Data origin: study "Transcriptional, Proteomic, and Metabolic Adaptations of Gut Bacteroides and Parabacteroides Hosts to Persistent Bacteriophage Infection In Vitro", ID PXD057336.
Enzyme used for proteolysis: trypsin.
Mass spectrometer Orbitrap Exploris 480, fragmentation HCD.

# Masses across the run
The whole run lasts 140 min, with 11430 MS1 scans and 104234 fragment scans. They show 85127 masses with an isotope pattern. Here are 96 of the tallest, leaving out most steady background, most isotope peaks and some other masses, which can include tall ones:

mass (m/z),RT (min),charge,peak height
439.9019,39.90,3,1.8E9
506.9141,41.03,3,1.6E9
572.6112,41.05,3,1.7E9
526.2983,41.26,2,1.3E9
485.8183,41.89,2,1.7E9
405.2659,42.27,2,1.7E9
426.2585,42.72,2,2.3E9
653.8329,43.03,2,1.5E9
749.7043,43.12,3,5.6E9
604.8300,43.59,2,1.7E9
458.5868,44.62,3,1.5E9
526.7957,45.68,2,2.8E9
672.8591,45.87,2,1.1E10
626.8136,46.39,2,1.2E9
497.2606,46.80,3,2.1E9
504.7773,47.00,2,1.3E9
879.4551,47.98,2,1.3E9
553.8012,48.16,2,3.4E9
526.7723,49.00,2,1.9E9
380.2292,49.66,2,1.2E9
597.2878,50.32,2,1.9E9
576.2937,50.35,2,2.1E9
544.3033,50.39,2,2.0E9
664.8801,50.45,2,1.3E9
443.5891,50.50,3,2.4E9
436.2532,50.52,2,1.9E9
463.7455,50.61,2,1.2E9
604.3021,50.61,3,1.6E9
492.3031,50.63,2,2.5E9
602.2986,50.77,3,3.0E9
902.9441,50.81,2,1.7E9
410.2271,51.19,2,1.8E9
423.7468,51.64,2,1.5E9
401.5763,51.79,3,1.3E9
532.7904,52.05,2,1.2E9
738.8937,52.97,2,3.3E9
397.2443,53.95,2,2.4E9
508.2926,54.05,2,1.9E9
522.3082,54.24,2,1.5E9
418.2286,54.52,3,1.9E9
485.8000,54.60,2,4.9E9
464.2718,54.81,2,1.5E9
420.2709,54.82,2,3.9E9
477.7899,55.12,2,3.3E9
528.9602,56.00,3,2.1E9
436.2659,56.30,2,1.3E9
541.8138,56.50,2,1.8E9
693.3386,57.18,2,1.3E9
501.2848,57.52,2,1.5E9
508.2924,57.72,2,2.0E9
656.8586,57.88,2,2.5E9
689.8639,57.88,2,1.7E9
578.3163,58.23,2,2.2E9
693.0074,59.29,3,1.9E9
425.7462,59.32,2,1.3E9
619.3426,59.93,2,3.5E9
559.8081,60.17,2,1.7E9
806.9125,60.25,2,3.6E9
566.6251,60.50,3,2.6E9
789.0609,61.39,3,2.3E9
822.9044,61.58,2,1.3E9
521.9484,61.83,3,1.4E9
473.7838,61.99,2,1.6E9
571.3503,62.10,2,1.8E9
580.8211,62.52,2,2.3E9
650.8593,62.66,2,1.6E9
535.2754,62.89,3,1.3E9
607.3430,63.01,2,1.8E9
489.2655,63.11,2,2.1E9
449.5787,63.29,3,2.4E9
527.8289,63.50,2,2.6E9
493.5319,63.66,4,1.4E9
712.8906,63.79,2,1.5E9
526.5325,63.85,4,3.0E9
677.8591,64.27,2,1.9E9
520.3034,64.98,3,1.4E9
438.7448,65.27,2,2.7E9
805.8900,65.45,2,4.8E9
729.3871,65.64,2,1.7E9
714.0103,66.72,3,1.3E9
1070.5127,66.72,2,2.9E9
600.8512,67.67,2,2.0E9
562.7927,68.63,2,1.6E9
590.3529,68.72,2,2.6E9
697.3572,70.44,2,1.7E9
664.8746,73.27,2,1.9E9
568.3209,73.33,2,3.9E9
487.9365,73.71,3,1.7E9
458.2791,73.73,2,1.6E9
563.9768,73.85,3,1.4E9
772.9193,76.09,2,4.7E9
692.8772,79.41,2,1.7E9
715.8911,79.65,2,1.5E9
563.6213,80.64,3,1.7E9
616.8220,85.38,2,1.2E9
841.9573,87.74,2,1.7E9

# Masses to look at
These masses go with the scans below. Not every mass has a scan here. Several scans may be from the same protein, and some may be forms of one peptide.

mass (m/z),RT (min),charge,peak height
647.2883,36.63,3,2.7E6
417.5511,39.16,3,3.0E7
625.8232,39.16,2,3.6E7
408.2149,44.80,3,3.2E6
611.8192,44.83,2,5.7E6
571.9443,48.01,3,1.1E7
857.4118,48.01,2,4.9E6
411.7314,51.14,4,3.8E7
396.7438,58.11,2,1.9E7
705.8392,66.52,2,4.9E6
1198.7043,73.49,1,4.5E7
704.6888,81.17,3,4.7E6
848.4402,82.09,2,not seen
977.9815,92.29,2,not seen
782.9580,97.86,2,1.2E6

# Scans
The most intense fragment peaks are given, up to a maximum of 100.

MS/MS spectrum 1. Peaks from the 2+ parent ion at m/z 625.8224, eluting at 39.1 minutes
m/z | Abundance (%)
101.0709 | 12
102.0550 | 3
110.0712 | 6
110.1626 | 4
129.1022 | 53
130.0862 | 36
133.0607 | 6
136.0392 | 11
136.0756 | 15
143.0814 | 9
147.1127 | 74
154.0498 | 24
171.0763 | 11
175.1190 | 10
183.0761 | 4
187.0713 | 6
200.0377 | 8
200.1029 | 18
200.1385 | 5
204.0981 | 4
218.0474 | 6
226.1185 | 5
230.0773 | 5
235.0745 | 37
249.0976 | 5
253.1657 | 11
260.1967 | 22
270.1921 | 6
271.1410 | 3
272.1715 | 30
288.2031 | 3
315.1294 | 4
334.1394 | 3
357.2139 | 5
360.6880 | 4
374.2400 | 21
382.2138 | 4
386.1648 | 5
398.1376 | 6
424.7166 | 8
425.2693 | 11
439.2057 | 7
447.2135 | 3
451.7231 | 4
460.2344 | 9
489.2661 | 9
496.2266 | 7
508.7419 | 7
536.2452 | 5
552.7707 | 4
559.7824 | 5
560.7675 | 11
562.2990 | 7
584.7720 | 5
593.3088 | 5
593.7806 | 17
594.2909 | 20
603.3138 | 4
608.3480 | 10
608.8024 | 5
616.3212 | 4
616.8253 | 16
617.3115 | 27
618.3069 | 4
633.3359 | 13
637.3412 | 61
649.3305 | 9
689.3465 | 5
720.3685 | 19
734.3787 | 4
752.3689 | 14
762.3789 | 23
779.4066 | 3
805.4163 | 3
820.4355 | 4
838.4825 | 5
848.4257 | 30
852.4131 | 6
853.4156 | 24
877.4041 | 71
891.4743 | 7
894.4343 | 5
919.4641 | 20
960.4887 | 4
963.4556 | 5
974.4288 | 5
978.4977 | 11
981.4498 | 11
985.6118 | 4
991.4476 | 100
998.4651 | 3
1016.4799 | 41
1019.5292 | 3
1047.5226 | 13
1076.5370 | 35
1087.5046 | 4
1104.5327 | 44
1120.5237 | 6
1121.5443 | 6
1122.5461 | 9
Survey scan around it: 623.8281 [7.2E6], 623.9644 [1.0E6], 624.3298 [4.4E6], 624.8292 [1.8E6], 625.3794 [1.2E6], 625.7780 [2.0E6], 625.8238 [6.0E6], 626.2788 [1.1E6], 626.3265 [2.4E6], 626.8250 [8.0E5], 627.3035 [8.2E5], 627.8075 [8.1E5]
Proposed sequence: LREYAEDNLK, probability 99%
Protein: Uncharacterized protein (DWW10_17325, A0A412Y091, Bacteroides intestinalis)
Marked peaks: b8+ at 991.45 | y1+ at 147.11 | b7+ at 877.40 | y1-H2O+ at 129.10 | b9+ at 1104.53 | y1-NH3+ at 130.09 | a9+ at 1076.54 | precursor-NH3++ at 617.31 | b6+ at 762.38 | y2+ at 260.20 | y3+ at 374.24 | imm(Y) at 136.08 | b5+ at 633.34 | b2-NH3+ at 253.17 | y8+ at 981.45 | y9-NH3++ at 560.77 | y4+ at 489.27 | b4+ at 562.30 | b7++ at 439.21 | b8++ at 496.23 | y7+ at 852.41 | b2+ at 270.19 | y9-NH3+ at 1120.52 | b8-NH3+ at 974.43 | y6+ at 689.35 | y3-NH3+ at 357.21 | int DN at 230.08 | a8+ at 963.46 | b9++ at 552.77 | y5+ at 618.31 | a6+ at 734.38 | b9-NH3+ at 1087.50 | imm(E) at 102.06
Apparently also in the isolation window: SM[Oxidation]YTDPDHLR [z=2] - y1+ at 175.12 | b2+ at 235.07 | y2+ at 288.20 | b3+ at 398.14 | y5+ at 637.34 | y6+ at 752.37 | y7+ at 853.42 | y8+ at 1016.48

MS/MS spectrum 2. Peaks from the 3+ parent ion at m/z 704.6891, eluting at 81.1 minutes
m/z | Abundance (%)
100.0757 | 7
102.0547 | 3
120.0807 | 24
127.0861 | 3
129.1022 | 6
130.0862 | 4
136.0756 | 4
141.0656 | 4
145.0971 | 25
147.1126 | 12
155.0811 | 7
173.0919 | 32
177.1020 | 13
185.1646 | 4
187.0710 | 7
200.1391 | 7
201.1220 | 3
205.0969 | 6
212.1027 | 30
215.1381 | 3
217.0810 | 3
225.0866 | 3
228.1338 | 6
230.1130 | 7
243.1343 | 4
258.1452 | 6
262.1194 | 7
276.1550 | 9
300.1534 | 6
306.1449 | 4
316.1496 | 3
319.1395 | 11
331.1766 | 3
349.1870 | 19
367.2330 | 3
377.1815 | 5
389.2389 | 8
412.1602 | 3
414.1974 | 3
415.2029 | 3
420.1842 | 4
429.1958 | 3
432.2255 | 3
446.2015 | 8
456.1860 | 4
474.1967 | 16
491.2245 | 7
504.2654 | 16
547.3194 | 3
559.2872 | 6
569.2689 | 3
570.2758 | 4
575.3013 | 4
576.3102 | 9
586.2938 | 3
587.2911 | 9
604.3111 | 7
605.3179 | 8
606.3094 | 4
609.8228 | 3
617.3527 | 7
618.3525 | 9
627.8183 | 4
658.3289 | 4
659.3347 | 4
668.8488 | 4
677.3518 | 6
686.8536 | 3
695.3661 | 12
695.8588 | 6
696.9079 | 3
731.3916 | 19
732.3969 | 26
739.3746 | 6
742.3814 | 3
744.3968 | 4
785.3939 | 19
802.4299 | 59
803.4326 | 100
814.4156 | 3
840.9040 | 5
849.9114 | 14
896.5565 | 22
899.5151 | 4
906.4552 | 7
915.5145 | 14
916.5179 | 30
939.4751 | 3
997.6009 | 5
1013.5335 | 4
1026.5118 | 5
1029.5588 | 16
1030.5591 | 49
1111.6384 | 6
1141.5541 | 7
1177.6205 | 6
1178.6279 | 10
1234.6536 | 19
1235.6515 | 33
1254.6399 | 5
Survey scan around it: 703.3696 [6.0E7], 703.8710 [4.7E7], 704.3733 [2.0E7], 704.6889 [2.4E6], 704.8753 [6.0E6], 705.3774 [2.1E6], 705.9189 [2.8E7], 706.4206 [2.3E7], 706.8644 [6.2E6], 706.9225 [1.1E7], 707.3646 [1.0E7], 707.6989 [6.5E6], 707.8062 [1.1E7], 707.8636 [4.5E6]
Proposed sequence: EGLLESEVLDSSLYGSEKR isolated at M+1, probability 90%
Protein: Uncharacterized protein (DWW10_17325, A0A412Y091, Bacteroides intestinalis)
Marked peaks: y14++ at 785.39 | y15++ at 849.91 | y5+ at 576.31 | y10+ at 1141.55 | b2+ at 187.07 | y16++ at 906.46 | y5-NH3+ at 559.29 | y6+ at 739.37 | y12++ at 677.35 | b3+ at 300.15 | y11+ at 1254.64 | y15-H2O++ at 840.90 | y9+ at 1026.51 | y12-NH3++ at 668.85 | imm(Y) at 136.08 | y11++ at 627.82 | a1+ at 102.05 | y8+ at 939.48

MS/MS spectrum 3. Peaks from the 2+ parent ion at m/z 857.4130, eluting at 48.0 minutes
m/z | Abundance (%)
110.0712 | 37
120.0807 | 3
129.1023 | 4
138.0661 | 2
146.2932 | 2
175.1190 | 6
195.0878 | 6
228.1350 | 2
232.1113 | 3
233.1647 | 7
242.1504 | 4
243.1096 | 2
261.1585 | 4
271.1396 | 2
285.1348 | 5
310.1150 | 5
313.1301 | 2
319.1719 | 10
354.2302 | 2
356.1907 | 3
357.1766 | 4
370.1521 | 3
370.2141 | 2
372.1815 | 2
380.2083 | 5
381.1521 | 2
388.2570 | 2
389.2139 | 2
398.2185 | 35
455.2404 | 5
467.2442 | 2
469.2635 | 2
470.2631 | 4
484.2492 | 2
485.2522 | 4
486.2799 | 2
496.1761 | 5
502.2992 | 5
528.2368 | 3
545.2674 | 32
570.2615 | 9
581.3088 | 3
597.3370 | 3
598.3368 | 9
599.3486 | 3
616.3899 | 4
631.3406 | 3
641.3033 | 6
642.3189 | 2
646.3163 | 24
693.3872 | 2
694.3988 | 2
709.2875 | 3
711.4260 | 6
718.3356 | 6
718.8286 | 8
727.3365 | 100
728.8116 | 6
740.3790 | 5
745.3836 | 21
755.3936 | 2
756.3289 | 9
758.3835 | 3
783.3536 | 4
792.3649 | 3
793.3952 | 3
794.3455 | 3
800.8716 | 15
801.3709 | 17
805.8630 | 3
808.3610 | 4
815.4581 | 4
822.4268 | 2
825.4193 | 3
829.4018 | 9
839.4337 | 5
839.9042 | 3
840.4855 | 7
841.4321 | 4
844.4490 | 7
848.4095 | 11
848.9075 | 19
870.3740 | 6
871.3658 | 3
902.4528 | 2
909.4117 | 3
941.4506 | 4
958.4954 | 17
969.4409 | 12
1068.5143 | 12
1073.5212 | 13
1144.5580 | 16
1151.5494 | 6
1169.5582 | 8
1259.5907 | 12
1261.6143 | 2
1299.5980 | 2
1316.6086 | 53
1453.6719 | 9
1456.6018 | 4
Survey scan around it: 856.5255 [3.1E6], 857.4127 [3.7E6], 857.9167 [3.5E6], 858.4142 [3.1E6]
Proposed sequence: IFHGDADNVVTPEGSR, probability 99%
Protein: Phospholipase (DWW10_12410, A0A412Y7X0, Bacteroides intestinalis)
Marked peaks: y14++ at 727.34 | y13+ at 1316.61 | imm(H) at 110.07 | b3+ at 398.22 | y5+ at 545.27 | y6+ at 646.32 | y7+ at 745.38 | precursor-NH3++ at 848.91 | y9+ at 958.50 | y15++ 13C at 801.37 | y11+ at 1144.56 | y15++ at 800.87 | y10+ at 1073.52 | b9+ at 969.44 | b10+ at 1068.51 | y12+ at 1259.59 | precursor-H2O++ at 848.41 | y3+ at 319.17 | b5+ at 570.26 | b7+ at 756.33 | y14+ at 1453.67 | b11+ at 1169.56 | y14-NH3++ at 718.83 | y8+ at 844.45 | a2+ at 233.16 | b6+ at 641.30 | b11-H2O+ at 1151.55 | y1+ at 175.12 | b8+ at 870.37 | int HG at 195.09 | int FH at 285.13 | b3-H2O+ at 380.21 | int HGD at 310.12 | b4+ at 455.24 | b2+ at 261.16 | a9+ at 941.45 | imm(F) at 120.08 | y5-NH3+ at 528.24 | y15-NH3++ at 792.36 | int HGDA at 381.15

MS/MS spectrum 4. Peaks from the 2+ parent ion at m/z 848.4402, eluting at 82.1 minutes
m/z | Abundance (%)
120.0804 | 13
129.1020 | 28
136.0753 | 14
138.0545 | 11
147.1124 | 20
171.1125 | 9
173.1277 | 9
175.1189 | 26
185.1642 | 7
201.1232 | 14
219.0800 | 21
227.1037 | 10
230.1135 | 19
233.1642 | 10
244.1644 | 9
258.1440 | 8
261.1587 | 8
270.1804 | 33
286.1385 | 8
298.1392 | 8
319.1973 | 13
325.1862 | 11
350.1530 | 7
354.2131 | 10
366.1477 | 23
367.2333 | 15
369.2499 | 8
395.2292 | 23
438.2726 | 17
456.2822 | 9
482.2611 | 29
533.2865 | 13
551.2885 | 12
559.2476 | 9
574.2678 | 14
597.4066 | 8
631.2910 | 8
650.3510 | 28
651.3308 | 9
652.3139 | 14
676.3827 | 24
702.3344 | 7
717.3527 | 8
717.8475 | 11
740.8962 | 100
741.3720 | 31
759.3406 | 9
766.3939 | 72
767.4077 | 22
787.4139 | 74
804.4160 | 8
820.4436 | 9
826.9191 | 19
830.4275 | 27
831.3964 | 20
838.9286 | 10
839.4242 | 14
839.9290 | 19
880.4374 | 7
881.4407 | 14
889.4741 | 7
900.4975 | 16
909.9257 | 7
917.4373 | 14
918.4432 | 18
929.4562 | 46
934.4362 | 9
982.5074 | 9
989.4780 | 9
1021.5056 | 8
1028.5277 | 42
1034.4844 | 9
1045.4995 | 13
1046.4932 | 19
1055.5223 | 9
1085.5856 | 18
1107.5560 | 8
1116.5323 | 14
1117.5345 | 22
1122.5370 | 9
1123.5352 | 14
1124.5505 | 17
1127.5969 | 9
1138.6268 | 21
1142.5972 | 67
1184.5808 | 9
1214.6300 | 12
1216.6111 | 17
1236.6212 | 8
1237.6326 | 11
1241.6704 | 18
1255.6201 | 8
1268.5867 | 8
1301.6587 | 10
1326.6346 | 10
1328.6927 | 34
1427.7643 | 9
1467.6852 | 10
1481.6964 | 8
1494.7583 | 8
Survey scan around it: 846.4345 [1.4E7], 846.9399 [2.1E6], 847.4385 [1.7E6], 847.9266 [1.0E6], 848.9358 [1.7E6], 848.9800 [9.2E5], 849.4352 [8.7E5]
Proposed sequence: [Gln->pyro-Glu]-QLGLSSVVYPGAQHTR, probability 90%
Protein: HD domain-containing protein (DWZ32_10405, A0AB37MDP7, Bacteroides intestinalis)
Marked peaks: y7+ at 766.39 | y8+ at 929.46 | y9+ at 1028.53 | b5+ at 482.26 | b7-H2O+ at 650.35 | y1+ at 175.12 | b4+ at 395.23 | precursor-NH3++ at 839.93 | a4+ at 367.23 | y6-NH3+ at 652.31 | imm(Y) at 136.08 | y11+ at 1214.63 | y12+ at 1301.66 | y10+ at 1127.60 | y12++ at 651.33 | int GLS at 258.14
Apparently also in the isolation window: TDEGRPWEEILPVR [z=2] - b5+ at 559.25 | y5+ at 597.41 | y9+ at 1138.63 | b11+ at 1326.63

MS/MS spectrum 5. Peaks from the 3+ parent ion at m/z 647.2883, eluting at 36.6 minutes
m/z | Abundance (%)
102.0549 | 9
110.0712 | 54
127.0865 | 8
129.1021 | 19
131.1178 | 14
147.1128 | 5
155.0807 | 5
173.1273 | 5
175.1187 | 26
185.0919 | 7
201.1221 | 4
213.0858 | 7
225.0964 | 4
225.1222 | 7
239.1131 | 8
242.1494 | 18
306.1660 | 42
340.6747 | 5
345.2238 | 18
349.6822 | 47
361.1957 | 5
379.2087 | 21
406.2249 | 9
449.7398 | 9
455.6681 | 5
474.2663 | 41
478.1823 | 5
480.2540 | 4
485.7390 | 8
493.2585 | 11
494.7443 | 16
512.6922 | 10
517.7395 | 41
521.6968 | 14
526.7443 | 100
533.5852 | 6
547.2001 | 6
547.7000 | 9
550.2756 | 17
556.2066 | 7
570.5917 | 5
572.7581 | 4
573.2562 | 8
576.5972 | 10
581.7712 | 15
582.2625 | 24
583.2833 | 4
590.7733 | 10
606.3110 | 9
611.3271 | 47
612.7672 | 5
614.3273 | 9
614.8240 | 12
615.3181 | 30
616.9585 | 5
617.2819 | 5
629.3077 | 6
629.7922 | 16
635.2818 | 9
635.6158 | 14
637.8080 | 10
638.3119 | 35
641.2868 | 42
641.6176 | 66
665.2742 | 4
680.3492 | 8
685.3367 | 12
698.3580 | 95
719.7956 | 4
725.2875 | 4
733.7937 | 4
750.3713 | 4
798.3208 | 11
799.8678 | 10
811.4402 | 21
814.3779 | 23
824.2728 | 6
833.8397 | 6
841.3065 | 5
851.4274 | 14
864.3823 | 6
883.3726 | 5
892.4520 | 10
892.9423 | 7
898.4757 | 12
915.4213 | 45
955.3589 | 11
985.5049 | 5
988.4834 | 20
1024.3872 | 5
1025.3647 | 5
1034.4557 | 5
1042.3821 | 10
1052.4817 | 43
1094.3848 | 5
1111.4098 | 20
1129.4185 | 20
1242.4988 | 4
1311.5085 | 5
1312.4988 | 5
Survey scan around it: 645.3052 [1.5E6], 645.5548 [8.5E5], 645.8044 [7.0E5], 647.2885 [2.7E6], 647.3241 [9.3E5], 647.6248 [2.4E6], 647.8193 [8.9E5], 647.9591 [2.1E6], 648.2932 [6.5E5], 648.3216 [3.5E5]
Proposed sequence: no peptide assigned
Seems to contain ions of: IQHTETVM[Oxidation]YR [z=2] - y1+ at 175.12 | b2+ at 242.15 | b3+ at 379.21 | b4+ at 480.25 | y5+ at 685.34 | y6+ at 814.38 | y7+ at 915.42 | y8+ at 1052.48

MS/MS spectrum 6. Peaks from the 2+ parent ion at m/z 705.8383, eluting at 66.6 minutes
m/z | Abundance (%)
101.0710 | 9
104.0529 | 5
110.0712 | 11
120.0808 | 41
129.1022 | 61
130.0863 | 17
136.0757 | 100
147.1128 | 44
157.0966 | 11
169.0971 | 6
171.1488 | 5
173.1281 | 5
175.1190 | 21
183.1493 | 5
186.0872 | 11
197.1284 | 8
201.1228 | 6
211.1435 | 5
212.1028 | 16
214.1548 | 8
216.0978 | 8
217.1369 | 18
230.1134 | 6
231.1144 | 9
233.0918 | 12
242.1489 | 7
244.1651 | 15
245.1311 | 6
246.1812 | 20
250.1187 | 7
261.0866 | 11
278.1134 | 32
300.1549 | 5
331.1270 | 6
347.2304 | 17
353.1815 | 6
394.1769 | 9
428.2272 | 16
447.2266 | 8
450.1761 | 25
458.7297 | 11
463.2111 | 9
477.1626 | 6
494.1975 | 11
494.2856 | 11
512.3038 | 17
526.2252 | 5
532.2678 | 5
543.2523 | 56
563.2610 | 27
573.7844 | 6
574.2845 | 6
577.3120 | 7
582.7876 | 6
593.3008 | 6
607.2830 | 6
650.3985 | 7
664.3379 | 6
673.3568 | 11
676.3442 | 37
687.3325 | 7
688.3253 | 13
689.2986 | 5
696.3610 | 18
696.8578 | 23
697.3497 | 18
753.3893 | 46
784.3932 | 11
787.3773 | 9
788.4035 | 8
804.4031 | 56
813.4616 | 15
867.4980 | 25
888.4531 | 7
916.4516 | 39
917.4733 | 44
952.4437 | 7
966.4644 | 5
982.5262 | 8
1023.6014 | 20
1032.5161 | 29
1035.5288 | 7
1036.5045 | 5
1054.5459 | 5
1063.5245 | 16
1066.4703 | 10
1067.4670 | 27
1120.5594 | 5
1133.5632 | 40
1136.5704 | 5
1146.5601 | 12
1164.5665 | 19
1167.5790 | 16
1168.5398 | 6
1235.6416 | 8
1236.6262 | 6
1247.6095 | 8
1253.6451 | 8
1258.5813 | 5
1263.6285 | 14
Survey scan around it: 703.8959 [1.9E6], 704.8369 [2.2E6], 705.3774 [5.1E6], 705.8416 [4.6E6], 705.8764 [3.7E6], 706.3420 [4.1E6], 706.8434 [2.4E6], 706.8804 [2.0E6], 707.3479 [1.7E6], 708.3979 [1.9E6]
Proposed sequence: YNTDIQLIC[Carbamidomethyl]DR, probability 99%
Protein: DUF1871 family protein (DW712_23445, A0A414KYH8, Bacteroides intestinalis)
Marked peaks: imm(Y) at 136.08 | y6+ at 804.40 | y9+ at 1133.56 | y5+ at 676.34 | b2+ at 278.11 | y8+ at 1032.52 | y4+ at 563.26 | y3+ at 450.18 | y1+ at 175.12 | b2-NH3+ at 261.09 | y6-NH3+ at 787.38 | imm(Q) at 101.07 | y10+ at 1247.61 | a2+ at 250.12 | b4-NH3+ at 477.16 | int NTD at 331.13
Apparently also in the isolation window: RGVDDPLYFTVK [z=2] - y1+ at 147.11 | y2+ at 246.18 | y3+ at 347.23 | b4+ at 428.23 | b5+ at 543.25 | b7+ at 753.39 | y7+ at 867.50 | b8+ at 916.45 | y8+ at 982.53 | b9+ at 1063.52 | b10+ at 1164.57 | y11+ at 1253.65

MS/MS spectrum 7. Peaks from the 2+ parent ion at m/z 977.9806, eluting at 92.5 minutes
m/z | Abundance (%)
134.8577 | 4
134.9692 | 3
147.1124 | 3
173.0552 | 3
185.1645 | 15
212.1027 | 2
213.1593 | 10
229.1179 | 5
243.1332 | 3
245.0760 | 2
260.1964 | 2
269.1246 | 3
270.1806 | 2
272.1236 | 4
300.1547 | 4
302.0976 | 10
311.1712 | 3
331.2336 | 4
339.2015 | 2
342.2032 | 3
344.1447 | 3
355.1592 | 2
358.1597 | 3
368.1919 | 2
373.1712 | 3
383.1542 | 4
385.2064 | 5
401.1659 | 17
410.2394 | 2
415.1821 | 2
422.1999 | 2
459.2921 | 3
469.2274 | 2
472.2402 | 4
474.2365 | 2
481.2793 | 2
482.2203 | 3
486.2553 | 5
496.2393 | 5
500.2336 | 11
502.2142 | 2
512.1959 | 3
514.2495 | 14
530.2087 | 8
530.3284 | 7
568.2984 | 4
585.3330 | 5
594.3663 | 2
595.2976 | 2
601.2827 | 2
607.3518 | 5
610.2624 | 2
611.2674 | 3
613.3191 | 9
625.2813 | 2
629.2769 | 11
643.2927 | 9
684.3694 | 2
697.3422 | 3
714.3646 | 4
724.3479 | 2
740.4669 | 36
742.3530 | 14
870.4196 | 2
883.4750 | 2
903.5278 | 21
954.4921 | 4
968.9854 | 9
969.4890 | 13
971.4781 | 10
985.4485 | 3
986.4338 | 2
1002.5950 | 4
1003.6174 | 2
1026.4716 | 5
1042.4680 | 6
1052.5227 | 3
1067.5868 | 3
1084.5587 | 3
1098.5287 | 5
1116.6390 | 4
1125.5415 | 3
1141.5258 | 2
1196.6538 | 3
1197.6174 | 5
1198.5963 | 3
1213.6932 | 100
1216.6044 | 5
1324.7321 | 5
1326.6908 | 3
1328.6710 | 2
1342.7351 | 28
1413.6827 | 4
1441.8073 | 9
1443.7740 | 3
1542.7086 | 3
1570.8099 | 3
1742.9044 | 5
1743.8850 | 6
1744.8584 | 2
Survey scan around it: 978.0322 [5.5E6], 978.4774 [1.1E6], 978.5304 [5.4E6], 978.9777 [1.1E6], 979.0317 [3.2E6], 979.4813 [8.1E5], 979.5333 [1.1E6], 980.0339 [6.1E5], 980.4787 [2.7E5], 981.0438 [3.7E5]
Proposed sequence: EGLLESEVLDSSLYGSEK, probability 90%
Protein: Uncharacterized protein (DWW10_17325, A0A412Y091, Bacteroides intestinalis)
Marked peaks: y10+ at 1098.53 | y13+ at 1413.68 | b3+ at 300.15 | y9+ at 985.45 | y1+ at 147.11 | y14+ at 1542.71 | y8+ at 870.42
Apparently also in the isolation window: IVGDEVEPNVYPIAQALK [z=2] - b2+ at 213.16 | y2+ at 260.20 | b3+ at 270.18 | y3+ at 331.23 | b4+ at 385.21 | y4+ at 459.29 | b5+ at 514.25 | y5+ at 530.33 | b6+ at 613.32 | y7+ at 740.47 | y8+ at 903.53 | y9+ at 1002.60 | b10+ at 1052.52 | y10+ at 1116.64 | y11+ at 1213.69 | y12+ at 1342.74 | y13+ at 1441.81 | y16+ at 1742.90

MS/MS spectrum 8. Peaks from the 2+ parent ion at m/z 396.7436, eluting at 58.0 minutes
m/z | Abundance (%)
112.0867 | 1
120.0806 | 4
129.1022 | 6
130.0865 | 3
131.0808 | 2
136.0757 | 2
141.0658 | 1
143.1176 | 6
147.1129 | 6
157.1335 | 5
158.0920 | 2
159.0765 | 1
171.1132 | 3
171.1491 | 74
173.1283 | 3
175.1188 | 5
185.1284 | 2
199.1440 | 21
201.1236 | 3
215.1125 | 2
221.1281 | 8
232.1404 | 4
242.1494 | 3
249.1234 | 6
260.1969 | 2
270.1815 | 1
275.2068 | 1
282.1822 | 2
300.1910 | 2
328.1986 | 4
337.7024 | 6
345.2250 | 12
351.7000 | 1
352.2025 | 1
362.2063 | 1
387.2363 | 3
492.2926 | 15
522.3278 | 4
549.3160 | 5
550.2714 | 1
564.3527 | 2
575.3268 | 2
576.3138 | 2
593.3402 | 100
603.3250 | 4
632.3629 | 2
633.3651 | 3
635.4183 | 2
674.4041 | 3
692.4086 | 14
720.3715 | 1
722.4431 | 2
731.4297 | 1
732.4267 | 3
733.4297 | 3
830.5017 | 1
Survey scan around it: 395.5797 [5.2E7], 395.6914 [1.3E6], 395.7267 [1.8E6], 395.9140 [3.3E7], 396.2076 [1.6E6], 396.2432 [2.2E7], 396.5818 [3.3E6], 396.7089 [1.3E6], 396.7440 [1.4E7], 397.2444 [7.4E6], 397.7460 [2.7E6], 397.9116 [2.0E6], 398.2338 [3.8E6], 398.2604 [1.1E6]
Proposed sequence: none found
Seems to contain ions of: VVTFLGR [z=2] - y1+ at 175.12 | b2+ at 199.14 | y2+ at 232.14 | b3+ at 300.19 | y3+ at 345.23 | y4+ at 492.29 | y5+ at 593.34 | y6+ at 692.41

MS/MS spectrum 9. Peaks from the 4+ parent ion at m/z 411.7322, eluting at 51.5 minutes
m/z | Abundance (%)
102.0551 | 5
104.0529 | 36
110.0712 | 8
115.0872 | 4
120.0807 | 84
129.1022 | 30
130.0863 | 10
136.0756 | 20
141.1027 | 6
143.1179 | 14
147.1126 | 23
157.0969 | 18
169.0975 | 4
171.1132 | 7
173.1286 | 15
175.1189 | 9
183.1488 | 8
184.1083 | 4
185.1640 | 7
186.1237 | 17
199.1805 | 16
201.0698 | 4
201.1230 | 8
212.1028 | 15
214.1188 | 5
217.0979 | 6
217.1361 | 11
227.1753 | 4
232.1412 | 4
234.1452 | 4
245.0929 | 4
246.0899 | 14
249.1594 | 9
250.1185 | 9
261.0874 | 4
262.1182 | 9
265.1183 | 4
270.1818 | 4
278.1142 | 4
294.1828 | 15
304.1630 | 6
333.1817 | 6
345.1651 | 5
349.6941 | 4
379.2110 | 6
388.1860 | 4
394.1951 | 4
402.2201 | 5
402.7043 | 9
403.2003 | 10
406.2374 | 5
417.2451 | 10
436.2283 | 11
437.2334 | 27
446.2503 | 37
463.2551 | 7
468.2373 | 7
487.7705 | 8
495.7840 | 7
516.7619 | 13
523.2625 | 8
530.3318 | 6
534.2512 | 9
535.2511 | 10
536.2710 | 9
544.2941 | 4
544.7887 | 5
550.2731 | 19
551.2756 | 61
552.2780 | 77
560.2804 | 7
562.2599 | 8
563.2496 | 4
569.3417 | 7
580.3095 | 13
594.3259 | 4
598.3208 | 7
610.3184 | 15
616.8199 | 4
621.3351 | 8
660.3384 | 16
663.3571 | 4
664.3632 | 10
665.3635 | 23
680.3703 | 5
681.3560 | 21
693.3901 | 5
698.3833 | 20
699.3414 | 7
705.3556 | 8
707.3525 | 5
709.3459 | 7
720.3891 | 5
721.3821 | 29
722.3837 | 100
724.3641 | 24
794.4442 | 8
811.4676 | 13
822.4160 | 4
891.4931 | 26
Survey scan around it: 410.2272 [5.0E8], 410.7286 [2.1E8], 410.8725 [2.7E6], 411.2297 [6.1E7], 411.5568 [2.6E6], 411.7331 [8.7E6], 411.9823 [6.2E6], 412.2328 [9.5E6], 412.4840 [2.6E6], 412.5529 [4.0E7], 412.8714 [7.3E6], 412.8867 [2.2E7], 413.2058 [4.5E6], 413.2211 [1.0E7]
Proposed sequence: unidentified
Seems to contain ions of: VGINGFGR [z=2] - b2+ at 157.10 | y1+ at 175.12 | y2+ at 232.14 | b3+ at 270.18 | y3+ at 379.21 | y4+ at 436.23 | y5+ at 550.27 | y6+ at 663.36

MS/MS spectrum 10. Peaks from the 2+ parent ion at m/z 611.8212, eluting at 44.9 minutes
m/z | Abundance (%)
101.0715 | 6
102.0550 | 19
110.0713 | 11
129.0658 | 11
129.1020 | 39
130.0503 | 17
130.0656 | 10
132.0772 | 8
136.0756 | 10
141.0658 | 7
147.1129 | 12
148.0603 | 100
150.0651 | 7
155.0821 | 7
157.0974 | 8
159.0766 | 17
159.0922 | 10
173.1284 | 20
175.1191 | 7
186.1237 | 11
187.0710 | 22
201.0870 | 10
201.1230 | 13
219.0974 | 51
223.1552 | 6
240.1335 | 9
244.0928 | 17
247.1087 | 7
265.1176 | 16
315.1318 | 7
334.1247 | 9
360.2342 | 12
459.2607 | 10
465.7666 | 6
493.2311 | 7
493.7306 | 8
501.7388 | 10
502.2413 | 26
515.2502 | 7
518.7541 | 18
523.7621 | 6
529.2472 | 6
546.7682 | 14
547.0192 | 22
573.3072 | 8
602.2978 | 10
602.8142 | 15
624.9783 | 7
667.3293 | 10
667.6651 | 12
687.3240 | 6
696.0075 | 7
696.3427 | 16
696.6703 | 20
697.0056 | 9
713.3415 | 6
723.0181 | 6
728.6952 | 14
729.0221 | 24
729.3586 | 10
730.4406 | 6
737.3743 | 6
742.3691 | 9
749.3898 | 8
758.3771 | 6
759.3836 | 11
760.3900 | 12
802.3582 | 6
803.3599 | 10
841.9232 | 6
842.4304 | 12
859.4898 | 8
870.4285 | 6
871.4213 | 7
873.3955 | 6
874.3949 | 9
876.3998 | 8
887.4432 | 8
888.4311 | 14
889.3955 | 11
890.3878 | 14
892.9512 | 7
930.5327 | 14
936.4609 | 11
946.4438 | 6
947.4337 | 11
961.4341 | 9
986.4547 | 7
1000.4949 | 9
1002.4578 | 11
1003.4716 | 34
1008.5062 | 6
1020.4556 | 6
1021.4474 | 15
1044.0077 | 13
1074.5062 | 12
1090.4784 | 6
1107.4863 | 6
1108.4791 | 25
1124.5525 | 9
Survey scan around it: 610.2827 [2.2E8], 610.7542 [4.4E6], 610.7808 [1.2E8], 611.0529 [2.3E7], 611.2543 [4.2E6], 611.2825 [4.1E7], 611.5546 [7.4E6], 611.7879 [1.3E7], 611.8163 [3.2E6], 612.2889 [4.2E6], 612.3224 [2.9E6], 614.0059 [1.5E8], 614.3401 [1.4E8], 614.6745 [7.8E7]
Proposed sequence: EYAEDNLKLK, probability 90%
Protein: Uncharacterized protein (DWW10_17325, A0A412Y091, Bacteroides intestinalis)
Marked peaks: y1-H2O+ at 129.10 | a1+ at 102.06 | a2+ at 265.12 | precursor-H2O++ at 602.81 | y8+ at 930.53 | y1+ at 147.11 | imm(Y) at 136.08 | y7+ at 859.49 | y6+ at 730.44 | y8++ at 465.77

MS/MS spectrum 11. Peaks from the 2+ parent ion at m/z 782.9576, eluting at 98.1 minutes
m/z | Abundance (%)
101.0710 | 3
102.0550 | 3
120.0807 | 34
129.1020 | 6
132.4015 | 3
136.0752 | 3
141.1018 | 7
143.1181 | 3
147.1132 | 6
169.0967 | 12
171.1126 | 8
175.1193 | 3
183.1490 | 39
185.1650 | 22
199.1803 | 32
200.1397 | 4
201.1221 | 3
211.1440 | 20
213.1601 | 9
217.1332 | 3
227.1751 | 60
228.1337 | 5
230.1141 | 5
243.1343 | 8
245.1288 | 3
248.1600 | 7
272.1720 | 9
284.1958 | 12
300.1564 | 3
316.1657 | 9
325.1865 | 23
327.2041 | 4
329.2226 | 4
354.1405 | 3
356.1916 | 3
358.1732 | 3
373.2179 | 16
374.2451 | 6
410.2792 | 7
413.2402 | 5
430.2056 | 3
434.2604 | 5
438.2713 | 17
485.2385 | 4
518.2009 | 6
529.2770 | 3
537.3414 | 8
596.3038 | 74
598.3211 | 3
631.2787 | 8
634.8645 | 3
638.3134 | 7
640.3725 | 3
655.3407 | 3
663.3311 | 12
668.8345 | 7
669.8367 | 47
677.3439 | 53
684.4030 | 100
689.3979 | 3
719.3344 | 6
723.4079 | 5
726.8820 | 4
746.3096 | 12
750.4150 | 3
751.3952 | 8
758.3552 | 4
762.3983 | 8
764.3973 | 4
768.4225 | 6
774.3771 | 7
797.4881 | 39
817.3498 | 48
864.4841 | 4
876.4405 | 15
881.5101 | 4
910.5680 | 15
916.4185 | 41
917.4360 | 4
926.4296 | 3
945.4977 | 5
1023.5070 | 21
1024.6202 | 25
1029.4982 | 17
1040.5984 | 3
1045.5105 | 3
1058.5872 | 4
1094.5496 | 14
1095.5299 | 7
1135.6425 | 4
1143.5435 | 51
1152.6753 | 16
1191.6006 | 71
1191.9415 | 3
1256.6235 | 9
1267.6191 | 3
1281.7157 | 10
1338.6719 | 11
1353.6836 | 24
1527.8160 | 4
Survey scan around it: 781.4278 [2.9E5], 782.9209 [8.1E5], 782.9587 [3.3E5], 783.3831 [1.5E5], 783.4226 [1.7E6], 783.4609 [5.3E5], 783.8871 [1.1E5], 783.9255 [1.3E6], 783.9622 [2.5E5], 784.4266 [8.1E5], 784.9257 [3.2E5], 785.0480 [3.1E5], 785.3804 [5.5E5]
Proposed sequence: GLLEQNLLPTITPR, probability 99%
Protein: Uncharacterized protein (DWW10_17325, A0A412Y091, Bacteroides intestinalis)
Marked peaks: y6+ at 684.40 | y7+ at 797.49 | y9+ at 1024.62 | int NLLP at 438.27 | y10+ at 1152.68 | y3+ at 373.22 | y8+ at 910.57 | b3+ at 284.20 | y11+ at 1281.72 | y2+ at 272.17 | b7-NH3+ at 751.40 | b2+ at 171.11 | b6-NH3+ at 638.31 | b7+ at 768.42 | b4+ at 413.24 | b8-NH3+ at 864.48 | b8+ at 881.51 | y10-NH3+ at 1135.64 | int LEQN at 485.24 | b7-H2O+ at 750.42 | a2+ at 143.12 | y3-NH3+ at 356.19 | imm(Q) at 101.07 | y1+ at 175.12 | b6+ at 655.34 | y12-NH3++ at 689.40 | imm(E) at 102.06
Apparently also in the isolation window: LLFPAFNVNDSVTK [z=2] - y1+ at 147.11 | b2+ at 227.18 | y2+ at 248.16 | b3+ at 374.25 | y4+ at 434.26 | y6+ at 663.33 | y7+ at 762.40 | y8+ at 876.44 | y9+ at 1023.51 | y10+ at 1094.55 | y11+ at 1191.60 | y12+ at 1338.67

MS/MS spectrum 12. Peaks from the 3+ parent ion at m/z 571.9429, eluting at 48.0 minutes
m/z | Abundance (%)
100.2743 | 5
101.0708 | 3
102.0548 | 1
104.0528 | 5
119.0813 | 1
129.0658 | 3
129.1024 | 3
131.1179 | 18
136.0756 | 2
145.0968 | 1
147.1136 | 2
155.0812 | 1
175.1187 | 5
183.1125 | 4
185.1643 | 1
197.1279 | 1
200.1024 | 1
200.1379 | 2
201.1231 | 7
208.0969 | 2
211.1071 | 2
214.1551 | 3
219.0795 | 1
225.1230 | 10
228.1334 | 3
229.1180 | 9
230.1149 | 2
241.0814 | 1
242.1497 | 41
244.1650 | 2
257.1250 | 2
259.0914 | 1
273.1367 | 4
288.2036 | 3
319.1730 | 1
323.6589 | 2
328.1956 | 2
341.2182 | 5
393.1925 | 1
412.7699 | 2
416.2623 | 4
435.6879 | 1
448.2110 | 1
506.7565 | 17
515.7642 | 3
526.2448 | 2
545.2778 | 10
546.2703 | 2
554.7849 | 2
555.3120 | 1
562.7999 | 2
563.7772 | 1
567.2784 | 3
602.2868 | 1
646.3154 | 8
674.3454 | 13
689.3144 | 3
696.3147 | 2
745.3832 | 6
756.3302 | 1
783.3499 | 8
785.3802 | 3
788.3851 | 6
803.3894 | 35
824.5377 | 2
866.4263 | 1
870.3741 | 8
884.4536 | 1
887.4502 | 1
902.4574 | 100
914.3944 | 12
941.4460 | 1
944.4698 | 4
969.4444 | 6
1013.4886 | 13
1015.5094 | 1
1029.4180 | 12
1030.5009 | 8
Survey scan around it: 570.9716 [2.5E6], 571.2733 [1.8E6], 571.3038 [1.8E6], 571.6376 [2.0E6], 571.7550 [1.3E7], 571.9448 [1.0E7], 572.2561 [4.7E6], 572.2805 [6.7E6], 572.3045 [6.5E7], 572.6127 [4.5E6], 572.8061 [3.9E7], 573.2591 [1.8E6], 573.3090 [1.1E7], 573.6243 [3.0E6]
The same neutral mass as scan 3, at another charge and at about the same time. Shared peaks include that scan's b7+, b8+, b9+, y1+, y3+, y6+ and y7+.
Proposed sequence: IFHGDADNVVTPEGSR, probability 90%
Protein: Phospholipase (DWW10_12410, A0A412Y7X0, Bacteroides intestinalis)
Marked peaks: y6+ at 646.32 | b8+ at 870.37 | y7+ at 745.38 | b9+ at 969.44 | y1+ at 175.12 | y5++ at 273.14 | b13-H2O++ at 689.31 | y6++ at 323.66 | b10-NH3++ at 526.24 | y3+ at 319.17 | a9+ at 941.45 | y11-H2O++ at 563.78 | b7+ at 756.33 | y4+ at 448.21 | imm(E) at 102.05 | b8++ at 435.69
Apparently also in the isolation window: IDMSEYQEK [z=2] - y1+ at 147.11 | b2+ at 229.12 | y4+ at 567.28 | y5+ at 696.31 | y6+ at 783.35 | y7+ at 914.39 | y8+ at 1029.42

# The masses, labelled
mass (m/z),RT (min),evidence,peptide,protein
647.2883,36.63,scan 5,unknown,-
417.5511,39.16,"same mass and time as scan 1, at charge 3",LREYAEDNLK,Uncharacterized protein (A0A412Y091)
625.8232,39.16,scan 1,LREYAEDNLK,Uncharacterized protein (A0A412Y091)
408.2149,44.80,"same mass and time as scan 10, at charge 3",EYAEDNLKLK,Uncharacterized protein (A0A412Y091)
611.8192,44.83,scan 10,EYAEDNLKLK,Uncharacterized protein (A0A412Y091)
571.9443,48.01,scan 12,IFHGDADNVVTPEGSR,Phospholipase (A0A412Y7X0)
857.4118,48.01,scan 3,IFHGDADNVVTPEGSR,Phospholipase (A0A412Y7X0)
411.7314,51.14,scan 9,unknown,-
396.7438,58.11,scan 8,unknown,-
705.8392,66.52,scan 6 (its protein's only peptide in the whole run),YNTDIQLIC[Carbamidomethyl]DR,DUF1871 family protein (A0A414KYH8) (rests on one peptide)
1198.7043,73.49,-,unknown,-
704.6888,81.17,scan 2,EGLLESEVLDSSLYGSEKR isolated at M+1,Uncharacterized protein (A0A412Y091)
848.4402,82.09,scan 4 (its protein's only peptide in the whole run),[Gln->pyro-Glu]-QLGLSSVVYPGAQHTR,HD domain-containing protein (A0AB37MDP7) (rests on one peptide)
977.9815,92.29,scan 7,EGLLESEVLDSSLYGSEK,Uncharacterized protein (A0A412Y091)
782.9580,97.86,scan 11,GLLEQNLLPTITPR,Uncharacterized protein (A0A412Y091)

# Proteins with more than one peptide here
- Scans 1, 2, 7, 10 and 11: 5 peptides of Uncharacterized protein (DWW10_17325, A0A412Y091, Bacteroides intestinalis). These scans cover residues 88-120 and 122-133 of its 172 residues.